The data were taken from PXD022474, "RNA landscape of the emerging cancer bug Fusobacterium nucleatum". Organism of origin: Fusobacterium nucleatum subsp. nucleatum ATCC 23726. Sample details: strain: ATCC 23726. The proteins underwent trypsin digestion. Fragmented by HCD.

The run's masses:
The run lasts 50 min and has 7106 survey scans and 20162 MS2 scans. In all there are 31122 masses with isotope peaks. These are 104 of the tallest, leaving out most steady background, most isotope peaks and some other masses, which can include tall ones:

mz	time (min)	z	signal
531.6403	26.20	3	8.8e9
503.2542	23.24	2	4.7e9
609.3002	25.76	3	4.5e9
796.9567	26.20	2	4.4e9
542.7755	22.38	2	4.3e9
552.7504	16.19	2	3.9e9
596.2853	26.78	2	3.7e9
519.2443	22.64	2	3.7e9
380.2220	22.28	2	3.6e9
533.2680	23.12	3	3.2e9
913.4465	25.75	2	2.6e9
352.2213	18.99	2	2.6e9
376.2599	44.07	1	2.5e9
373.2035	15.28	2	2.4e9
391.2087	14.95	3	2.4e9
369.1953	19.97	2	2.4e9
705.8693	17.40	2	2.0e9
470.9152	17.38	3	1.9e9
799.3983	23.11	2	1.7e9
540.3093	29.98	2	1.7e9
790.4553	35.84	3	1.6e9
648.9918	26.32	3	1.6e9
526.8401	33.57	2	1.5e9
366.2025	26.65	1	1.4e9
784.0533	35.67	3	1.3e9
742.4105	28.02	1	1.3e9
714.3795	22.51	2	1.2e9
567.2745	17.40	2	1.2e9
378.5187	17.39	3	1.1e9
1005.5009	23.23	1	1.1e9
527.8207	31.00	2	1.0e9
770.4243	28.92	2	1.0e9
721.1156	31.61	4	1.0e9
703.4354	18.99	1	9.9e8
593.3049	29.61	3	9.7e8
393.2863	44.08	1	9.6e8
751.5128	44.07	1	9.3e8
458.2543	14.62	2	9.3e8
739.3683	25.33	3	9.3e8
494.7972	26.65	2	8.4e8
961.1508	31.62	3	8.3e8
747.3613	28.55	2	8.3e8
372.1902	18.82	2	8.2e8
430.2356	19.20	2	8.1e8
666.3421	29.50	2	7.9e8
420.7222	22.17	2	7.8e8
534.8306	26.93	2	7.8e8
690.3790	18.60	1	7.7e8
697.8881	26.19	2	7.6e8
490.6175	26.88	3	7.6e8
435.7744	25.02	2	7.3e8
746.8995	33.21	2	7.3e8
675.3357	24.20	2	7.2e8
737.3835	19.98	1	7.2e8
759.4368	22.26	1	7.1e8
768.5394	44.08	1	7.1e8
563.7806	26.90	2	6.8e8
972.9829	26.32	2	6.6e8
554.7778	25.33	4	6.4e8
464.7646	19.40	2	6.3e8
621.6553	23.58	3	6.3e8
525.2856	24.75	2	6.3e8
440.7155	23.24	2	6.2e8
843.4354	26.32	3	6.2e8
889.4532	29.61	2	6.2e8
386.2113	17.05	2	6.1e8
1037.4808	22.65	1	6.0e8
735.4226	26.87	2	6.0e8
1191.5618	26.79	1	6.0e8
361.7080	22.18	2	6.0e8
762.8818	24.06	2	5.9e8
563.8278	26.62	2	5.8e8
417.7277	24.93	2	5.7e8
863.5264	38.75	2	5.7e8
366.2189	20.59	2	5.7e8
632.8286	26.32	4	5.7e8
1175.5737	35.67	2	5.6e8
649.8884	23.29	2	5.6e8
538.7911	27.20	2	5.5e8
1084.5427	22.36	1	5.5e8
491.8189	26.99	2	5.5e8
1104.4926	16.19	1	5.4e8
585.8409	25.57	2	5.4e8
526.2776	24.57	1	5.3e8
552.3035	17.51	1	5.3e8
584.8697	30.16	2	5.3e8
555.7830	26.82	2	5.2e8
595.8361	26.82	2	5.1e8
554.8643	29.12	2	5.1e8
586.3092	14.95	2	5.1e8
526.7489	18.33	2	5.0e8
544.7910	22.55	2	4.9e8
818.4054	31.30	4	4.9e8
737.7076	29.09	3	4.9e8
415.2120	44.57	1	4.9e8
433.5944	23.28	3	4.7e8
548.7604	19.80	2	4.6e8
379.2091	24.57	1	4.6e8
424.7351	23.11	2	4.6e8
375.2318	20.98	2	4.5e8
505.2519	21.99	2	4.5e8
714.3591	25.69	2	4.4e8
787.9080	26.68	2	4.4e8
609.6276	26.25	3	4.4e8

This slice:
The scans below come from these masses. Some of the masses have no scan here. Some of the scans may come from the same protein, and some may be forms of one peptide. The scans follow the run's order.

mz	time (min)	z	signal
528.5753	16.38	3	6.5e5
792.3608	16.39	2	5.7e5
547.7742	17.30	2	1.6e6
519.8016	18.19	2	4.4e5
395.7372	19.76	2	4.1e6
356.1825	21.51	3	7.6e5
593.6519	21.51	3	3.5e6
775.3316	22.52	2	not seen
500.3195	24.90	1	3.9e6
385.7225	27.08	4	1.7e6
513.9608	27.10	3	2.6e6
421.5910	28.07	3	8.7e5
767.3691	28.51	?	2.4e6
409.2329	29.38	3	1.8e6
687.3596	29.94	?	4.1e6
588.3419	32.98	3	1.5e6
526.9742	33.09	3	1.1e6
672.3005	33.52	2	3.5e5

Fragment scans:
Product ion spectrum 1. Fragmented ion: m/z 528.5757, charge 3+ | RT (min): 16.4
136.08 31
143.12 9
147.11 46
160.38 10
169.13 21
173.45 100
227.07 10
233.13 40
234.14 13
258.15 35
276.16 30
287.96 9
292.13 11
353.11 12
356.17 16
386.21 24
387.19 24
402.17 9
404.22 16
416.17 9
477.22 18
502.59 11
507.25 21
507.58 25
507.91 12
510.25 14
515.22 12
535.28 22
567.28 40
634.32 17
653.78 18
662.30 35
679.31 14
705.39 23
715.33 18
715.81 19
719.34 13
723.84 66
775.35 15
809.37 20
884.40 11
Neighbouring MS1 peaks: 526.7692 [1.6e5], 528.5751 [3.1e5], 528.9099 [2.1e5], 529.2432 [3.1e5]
Match: M(ox)LNREDNQYQEK
Posterior probability: 90%
Other candidates: none in contention
Source protein: Small ribosomal subunit protein uS5 (rpsE, Q8RIH3)
Matched peaks: 136.08 is immonium Y, 147.11 is y1+, 233.13 is a2+, 258.15 is y2-H2O+, 276.16 is y2+, 292.13 is internal-QY, 386.21 is y3-H2O+, 387.19 is y3-NH3+, 404.22 is y3+, 507.25 is precursor-CH4SO+++, 507.58 is precursor-CH4SO+++ M+1, 515.22 is internal-NRED, 567.28 is y4+, 653.78 is y10-NH3++, 662.30 is y10++, 775.35 is b6+, 809.37 is y6+

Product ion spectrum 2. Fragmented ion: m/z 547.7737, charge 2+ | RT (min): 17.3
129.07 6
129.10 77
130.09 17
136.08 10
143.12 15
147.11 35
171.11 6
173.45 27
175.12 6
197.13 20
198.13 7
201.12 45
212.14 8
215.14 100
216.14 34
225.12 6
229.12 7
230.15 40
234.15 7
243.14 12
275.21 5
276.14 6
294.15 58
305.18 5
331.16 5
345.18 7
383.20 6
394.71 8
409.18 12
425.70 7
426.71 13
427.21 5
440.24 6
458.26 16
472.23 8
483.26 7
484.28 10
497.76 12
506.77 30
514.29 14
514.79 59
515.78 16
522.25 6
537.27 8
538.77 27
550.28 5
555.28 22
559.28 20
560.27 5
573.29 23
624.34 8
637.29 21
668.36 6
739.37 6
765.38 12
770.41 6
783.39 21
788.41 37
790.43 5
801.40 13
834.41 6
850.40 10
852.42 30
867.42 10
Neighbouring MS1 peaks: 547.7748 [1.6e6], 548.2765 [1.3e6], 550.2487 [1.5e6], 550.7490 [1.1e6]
Match: EISKDIDM(ox)K
Posterior probability: 99%
Other candidates: none in contention
Source protein: Glutathione hydrolase proenzyme (ggt, D5REI2)
Matched peaks: 129.10 is y1-H2O+, 130.09 is y1-NH3+, 147.11 is y1+, 201.12 is internal-IS, 215.14 is a2+, 225.12 is b2-H2O+, 229.12 is internal-DI, 230.15 is y2-CH4SO+, 243.14 is b2+, 276.14 is y2-H2O+, 294.15 is y2+, 331.16 is internal-SKD, 345.18 is y3-CH4SO+, 383.20 is y6++, 394.71 is y7-CH4SO++, 409.18 is y3+, 426.71 is y7++, 440.24 is b4-H2O+, 458.26 is b4+, 483.26 is y8++, 522.25 is y4+, 538.77 is precursor-H2O++, 555.28 is b5-H2O+, 573.29 is b5+, 637.29 is y5+, 668.36 is b6-H2O+, 765.38 is y6+, 783.39 is b7-H2O+, 788.41 is y7-CH4SO+, 801.40 is b7+, 834.41 is y7-H2O+, 852.42 is y7+

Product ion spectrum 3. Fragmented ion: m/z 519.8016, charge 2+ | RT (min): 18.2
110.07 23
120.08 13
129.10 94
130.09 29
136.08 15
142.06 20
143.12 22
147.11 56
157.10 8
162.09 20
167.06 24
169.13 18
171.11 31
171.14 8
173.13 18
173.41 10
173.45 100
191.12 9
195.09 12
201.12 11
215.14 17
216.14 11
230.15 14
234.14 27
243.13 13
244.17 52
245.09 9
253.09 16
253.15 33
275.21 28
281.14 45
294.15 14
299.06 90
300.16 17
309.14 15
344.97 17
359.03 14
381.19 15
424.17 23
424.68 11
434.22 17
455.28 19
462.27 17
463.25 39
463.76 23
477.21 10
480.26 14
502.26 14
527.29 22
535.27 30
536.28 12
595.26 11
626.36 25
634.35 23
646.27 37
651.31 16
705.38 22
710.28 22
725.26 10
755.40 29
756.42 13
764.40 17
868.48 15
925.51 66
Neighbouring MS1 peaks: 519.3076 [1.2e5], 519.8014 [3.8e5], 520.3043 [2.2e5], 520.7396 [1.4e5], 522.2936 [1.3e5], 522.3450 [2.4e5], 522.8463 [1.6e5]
Match: IGLEVHDKK
Posterior probability: 99%
Other candidates: none in contention
Source protein: tRNA-specific 2-thiouridylase MnmA (trmU, D5REZ2)
Matched peaks: 110.07 is immonium H, 129.10 is y1-H2O+, 130.09 is y1-NH3+, 143.12 is a2+, 147.11 is y1+, 171.11 is b2+, 275.21 is y2+, 381.19 is internal-HDK, 463.25 is y8++, 480.26 is internal-VHDK, 527.29 is y4+, 626.36 is y5+, 755.40 is y6+, 764.40 is b7+, 868.48 is y7+, 925.51 is y8+

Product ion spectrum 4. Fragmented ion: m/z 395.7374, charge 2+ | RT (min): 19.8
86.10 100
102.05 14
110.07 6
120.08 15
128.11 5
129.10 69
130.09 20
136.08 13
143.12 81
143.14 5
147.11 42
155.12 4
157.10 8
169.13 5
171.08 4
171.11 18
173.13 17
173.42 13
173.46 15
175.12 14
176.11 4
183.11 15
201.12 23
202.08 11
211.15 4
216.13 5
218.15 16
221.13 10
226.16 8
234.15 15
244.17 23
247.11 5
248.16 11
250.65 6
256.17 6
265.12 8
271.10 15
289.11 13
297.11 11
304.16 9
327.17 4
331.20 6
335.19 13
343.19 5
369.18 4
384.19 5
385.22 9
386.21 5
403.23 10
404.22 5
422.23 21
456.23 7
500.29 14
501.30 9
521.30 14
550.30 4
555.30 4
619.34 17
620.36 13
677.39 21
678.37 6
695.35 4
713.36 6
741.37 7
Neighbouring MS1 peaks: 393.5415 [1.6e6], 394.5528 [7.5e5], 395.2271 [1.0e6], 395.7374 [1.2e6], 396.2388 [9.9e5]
Match: IGVVSTSK
Posterior probability: 99%
Other candidates: none in contention
Source protein: Glutathione hydrolase proenzyme (ggt, D5REI2)
Matched peaks: 86.10 is immonium L/I, 129.10 is y1-H2O+, 130.09 is y1-NH3+, 143.12 is a2+, 147.11 is y1+, 157.10 is internal-GV, 171.11 is b2+, 216.13 is y2-H2O+, 234.15 is y2+, 256.17 is internal-GVV, 335.19 is y3+, 422.23 is y4+, 521.30 is y5+, 620.36 is y6+, 677.39 is y7+

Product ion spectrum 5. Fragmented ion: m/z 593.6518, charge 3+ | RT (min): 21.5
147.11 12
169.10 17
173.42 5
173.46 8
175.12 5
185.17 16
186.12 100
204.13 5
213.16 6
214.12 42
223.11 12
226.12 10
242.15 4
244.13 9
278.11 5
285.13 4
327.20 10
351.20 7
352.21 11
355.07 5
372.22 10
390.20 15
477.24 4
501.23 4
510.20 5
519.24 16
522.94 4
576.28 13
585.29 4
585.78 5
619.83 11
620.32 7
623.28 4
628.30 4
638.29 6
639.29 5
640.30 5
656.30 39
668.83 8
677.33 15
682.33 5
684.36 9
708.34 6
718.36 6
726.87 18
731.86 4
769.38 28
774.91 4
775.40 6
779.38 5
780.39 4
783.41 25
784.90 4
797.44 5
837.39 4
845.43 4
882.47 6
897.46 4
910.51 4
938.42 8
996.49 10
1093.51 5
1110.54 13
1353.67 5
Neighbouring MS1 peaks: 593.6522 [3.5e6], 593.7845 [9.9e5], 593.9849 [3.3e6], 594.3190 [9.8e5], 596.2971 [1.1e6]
Match: NVIVDKNNIIHENEK
Posterior probability: 99%
Other candidates: none in contention
Source protein: Glucose-1-phosphate adenylyltransferase, GlgD subunit (glgD, D5RDM0)
Matched peaks: 147.11 is y1+, 185.17 is internal-VI-CO, 186.12 is a2+, 213.16 is internal-VI, 214.12 is b2+, 244.13 is internal-DK, 327.20 is b3+, 390.20 is y3+, 501.23 is y4-H2O+, 519.24 is y4+, 619.83 is y10++, 638.29 is y5-H2O+, 656.30 is y5+, 668.83 is y11-NH3++, 677.33 is y11++, 718.36 is y12-NH3++, 726.87 is y12++, 769.38 is y6+, 774.91 is y13-NH3++, 783.41 is y13++, 882.47 is y7+, 897.46 is b8+, 996.49 is y8+, 1093.51 is y9-NH3+, 1110.54 is y9+, 1353.67 is y11+

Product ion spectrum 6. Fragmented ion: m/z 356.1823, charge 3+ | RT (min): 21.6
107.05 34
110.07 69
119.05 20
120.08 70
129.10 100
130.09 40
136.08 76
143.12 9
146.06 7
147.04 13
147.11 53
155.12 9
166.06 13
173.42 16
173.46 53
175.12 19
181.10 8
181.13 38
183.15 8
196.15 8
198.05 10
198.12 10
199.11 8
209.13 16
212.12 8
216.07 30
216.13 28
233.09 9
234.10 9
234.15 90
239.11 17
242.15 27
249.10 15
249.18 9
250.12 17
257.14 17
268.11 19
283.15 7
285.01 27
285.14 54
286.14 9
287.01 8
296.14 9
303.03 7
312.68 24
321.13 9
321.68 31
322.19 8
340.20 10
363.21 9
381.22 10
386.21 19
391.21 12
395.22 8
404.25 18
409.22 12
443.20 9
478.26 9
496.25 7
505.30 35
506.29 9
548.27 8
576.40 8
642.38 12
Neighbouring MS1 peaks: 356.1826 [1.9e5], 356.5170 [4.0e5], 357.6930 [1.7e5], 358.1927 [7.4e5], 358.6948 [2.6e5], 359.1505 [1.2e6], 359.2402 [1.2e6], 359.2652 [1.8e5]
Match: NYFHTGISK
Posterior probability: 99%
Other candidates: none in contention
Source protein: Small ribosomal subunit protein uS3 (rpsC, Q8RIG1)
Matched peaks: 110.07 is immonium H, 120.08 is immonium F, 129.10 is y1-H2O+, 130.09 is y1-NH3+, 136.08 is immonium Y, 147.11 is y1+, 216.13 is y2-H2O+, 234.15 is y2+, 239.11 is internal-HT, 250.12 is a2+, 257.14 is internal-FH-CO, 285.14 is internal-FH, 296.14 is internal-HTG, 312.68 is y6-H2O++, 321.68 is y6++, 386.21 is y7-H2O++, 395.22 is y7++, 404.25 is y4+, 409.22 is internal-HTGI, 505.30 is y5+

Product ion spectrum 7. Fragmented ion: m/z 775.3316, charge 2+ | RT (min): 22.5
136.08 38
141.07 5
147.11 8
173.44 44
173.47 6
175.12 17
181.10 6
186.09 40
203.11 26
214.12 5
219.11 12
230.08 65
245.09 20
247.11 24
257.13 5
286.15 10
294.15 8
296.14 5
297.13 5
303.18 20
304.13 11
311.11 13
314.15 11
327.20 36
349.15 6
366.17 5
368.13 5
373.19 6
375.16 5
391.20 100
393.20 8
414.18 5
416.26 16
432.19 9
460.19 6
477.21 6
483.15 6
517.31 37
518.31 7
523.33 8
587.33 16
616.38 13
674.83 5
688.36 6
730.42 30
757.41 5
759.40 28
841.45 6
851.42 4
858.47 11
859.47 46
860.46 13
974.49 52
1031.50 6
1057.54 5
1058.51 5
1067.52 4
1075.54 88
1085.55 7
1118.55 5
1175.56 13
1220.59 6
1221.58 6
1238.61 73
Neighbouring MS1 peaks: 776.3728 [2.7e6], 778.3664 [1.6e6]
Match: YM(ox)GDTDYTPVPM(ox)K
Posterior probability: 99%
Other candidates: none in contention
Source protein: Glutathione hydrolase proenzyme (ggt, D5REI2)
Matched peaks: 136.08 is immonium Y, 147.11 is y1+, 247.11 is b2-CH4SO+, 294.15 is y2+, 304.13 is b3-CH4SO+, 311.11 is b2+, 327.20 is y3-CH4SO+, 368.13 is b3+, 373.19 is y3-H2O+, 391.20 is y3+, 483.15 is b4+, 523.33 is y5-CH4SO+, 587.33 is y5+, 688.36 is y6+, 851.42 is y7+, 1067.52 is y9+, 1175.56 is y11-CH4SO+

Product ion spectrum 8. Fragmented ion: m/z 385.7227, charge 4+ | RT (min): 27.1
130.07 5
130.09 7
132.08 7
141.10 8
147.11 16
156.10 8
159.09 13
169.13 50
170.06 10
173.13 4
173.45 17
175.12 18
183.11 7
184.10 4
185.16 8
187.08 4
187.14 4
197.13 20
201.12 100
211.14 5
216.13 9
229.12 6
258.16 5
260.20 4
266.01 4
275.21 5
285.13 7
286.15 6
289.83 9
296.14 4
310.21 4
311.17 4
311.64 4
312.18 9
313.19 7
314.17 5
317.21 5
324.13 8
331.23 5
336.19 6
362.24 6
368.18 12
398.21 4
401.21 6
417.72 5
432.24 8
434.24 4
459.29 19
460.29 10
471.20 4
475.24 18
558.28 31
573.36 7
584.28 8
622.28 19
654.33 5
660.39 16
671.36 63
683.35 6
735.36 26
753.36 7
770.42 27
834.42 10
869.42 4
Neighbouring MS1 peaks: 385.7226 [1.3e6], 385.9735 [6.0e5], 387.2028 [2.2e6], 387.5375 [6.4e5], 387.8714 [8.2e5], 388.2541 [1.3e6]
Match: VWIFHGEVLPSKK
Posterior probability: 90%
Other candidates: none in contention
Source protein: Small ribosomal subunit protein uS3 (rpsC, Q8RIG1)
Matched peaks: 130.09 is y1-NH3+, 147.11 is y1+, 159.09 is immonium W, 258.16 is a2+, 275.21 is y2+, 362.24 is y3+, 459.29 is y4+, 869.42 is b7+

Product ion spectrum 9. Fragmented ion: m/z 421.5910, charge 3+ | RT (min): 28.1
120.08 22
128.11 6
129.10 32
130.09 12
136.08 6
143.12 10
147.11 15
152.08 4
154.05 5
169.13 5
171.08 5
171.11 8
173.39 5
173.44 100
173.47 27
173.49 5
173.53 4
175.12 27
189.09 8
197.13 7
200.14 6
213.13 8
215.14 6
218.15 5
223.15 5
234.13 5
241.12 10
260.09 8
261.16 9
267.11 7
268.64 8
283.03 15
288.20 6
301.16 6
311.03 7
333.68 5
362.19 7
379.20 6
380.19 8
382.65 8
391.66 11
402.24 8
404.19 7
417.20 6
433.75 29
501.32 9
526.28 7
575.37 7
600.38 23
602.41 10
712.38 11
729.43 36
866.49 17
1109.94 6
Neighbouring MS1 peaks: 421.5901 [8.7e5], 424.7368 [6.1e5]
Match: LGIIHEVVNIR
Posterior probability: 99%
Other candidates: none in contention
Source protein: tRNA-specific 2-thiouridylase MnmA (trmU, D5REZ2)
Matched peaks: 143.12 is a2+, 171.11 is b2+, 175.12 is y1+, 288.20 is y2+, 380.19 is internal-IHE, 402.24 is y3+, 433.75 is y7++, 501.32 is y4+, 600.38 is y5+, 729.43 is y6+, 866.49 is y7+

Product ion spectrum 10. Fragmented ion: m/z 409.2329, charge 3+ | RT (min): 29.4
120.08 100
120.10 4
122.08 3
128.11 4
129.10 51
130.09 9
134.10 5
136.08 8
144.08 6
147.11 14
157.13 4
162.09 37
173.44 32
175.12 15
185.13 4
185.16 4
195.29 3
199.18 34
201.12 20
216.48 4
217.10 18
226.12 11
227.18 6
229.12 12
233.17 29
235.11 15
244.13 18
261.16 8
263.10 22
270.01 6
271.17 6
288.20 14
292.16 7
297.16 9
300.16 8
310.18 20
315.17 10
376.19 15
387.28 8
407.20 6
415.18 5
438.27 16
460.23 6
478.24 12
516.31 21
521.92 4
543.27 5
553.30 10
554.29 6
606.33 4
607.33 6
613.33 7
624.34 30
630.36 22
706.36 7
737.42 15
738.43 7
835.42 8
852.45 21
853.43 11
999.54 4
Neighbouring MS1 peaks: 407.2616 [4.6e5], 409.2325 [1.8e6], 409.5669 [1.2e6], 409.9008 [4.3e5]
Match: ILFDIADKYK
Posterior probability: 99%
Other candidates: none in contention
Source protein: tRNA-specific 2-thiouridylase MnmA (trmU, D5REZ2)
Matched peaks: 120.08 is immonium F, 129.10 is y1-H2O+, 130.09 is y1-NH3+, 136.08 is immonium Y, 147.11 is y1+, 199.18 is a2+, 227.18 is b2+, 300.16 is internal-DIA, 310.18 is y2+, 315.17 is internal-ADK, 376.19 is internal-LFD, 407.20 is internal-DKY, 438.27 is y3+, 553.30 is y4+, 606.33 is y5-H2O+, 624.34 is y5+, 737.42 is y6+, 835.42 is y7-NH3+, 852.45 is y7+

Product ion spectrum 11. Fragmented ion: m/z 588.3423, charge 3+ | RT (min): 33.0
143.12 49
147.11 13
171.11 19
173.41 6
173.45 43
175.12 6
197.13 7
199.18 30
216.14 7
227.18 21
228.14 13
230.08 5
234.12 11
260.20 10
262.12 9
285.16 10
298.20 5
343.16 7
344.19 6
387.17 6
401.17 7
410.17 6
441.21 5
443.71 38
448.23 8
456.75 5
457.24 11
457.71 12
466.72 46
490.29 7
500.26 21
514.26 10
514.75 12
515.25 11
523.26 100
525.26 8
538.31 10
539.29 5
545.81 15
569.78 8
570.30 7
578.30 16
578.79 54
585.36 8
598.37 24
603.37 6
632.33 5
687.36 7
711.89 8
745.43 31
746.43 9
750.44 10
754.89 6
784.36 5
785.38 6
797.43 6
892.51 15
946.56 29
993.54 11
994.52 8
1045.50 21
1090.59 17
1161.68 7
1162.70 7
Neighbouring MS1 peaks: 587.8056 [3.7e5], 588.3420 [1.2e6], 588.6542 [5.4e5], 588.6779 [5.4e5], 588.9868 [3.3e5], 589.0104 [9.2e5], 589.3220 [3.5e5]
Match: GLGINFSKPVFITEIK
Posterior probability: 99%
Other candidates: none in contention
Source protein: tRNA-specific 2-thiouridylase MnmA (trmU, D5REZ2)
Matched peaks: 143.12 is a2+, 147.11 is y1+, 171.11 is b2+, 228.14 is b3+, 260.20 is y2+, 490.29 is y4+, 585.36 is y5-H2O+, 603.37 is y5+, 711.89 is y12++, 750.44 is y6+, 946.56 is y8+, 1161.68 is y10+, 1162.70 is y10+ M+1

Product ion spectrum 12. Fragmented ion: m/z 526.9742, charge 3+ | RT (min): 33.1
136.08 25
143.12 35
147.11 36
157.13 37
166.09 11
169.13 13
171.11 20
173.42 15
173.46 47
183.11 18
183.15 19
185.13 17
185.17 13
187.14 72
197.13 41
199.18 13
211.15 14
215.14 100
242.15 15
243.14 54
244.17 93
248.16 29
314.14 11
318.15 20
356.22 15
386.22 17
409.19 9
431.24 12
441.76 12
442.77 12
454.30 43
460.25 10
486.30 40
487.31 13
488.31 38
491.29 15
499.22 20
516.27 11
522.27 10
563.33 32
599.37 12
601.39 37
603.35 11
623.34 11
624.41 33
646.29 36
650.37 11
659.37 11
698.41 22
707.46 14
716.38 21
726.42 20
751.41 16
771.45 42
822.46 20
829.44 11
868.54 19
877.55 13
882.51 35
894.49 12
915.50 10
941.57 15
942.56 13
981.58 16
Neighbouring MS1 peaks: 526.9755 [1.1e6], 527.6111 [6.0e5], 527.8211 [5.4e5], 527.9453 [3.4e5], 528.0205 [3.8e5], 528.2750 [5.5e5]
Match: EILELVGVHDILTK
Posterior probability: 98%
Other candidates: none in contention
Source protein: Small ribosomal subunit protein uS5 (rpsE, Q8RIH3)
Matched peaks: 147.11 is y1+, 215.14 is a2+, 243.14 is b2+, 248.16 is y2+, 356.22 is b3+, 441.76 is y8++, 491.29 is y9++, 603.35 is y11-H2O++, 726.42 is y6+, 882.51 is y8+, 981.58 is y9+
Probably mixed in: AIGLVIPELK (2+), giving 185.13 is b2+, 242.15 is b3+, 454.30 is b5+, 486.30 is y4+, 599.37 is y5+

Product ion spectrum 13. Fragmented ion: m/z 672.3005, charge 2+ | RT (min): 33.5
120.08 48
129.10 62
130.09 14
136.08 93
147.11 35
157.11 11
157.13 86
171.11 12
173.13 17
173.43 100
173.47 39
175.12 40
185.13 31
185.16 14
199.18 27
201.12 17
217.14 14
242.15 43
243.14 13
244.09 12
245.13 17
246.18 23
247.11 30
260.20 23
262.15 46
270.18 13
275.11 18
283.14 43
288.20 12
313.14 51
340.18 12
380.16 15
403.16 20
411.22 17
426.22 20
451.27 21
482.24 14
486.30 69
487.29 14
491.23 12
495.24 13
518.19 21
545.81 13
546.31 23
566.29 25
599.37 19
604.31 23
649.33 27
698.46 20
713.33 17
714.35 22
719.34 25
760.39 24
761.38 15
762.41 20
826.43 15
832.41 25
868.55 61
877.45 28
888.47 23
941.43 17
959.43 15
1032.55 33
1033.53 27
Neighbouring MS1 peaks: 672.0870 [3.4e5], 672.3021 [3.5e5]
Match: (pyro)-QYQDLM(ox)DYIR
Posterior probability: 99%
Other candidates: none in contention
Source protein: Glucose-1-phosphate adenylyltransferase, GlgD subunit (glgD, D5RDM0)
Matched peaks: 136.08 is immonium Y, 175.12 is y1+, 247.11 is a2+, 275.11 is b2+, 288.20 is y2+, 403.16 is b3+, 451.27 is y3+, 518.19 is b4+, 566.29 is y4+, 713.33 is y5+, 826.43 is y6+, 877.45 is y7-CH4SO+, 941.43 is y7+

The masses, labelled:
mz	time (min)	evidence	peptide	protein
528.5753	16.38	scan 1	M(ox)LNREDNQYQEK	rpsE
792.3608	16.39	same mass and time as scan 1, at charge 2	M(ox)LNREDNQYQEK	rpsE
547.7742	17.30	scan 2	EISKDIDM(ox)K	ggt
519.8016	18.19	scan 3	IGLEVHDKK	trmU
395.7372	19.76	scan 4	IGVVSTSK	ggt
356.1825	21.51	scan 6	NYFHTGISK	rpsC
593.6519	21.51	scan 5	NVIVDKNNIIHENEK	glgD
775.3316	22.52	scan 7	YM(ox)GDTDYTPVPM(ox)K	ggt
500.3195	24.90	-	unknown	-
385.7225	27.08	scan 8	VWIFHGEVLPSKK	rpsC
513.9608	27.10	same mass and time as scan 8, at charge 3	VWIFHGEVLPSKK	rpsC
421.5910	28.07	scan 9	LGIIHEVVNIR	trmU
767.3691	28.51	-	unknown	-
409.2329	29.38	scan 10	ILFDIADKYK	trmU
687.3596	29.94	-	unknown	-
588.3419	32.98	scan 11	GLGINFSKPVFITEIK	trmU
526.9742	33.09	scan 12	EILELVGVHDILTK	rpsE
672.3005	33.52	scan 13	(pyro)-QYQDLM(ox)DYIR	glgD

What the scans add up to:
- Scans 1 and 12: 2 peptides of Small ribosomal subunit protein uS5 (rpsE, Q8RIH3). These scans cover residues 1-12 and 111-124 of its 164 residues.
- Scans 2, 4 and 7: 3 peptides of Glutathione hydrolase proenzyme (ggt, D5REI2). These scans cover residues 56-63, 350-362 and 372-380 of its 579 residues.
- Scans 3, 9, 10 and 11: 4 peptides of tRNA-specific 2-thiouridylase MnmA (trmU, D5REZ2). These scans cover residues 54-64, 99-108, 175-183 and 236-251 of its 343 residues.
- Scans 5 and 13: 2 peptides of Glucose-1-phosphate adenylyltransferase, GlgD subunit (glgD, D5RDM0). These scans cover residues 341-355 and 376-385 of its 387 residues.
- Scans 6 and 8: 2 peptides of Small ribosomal subunit protein uS3 (rpsC, Q8RIG1). These scans cover residues 46-54 and 202-214 of its 219 residues.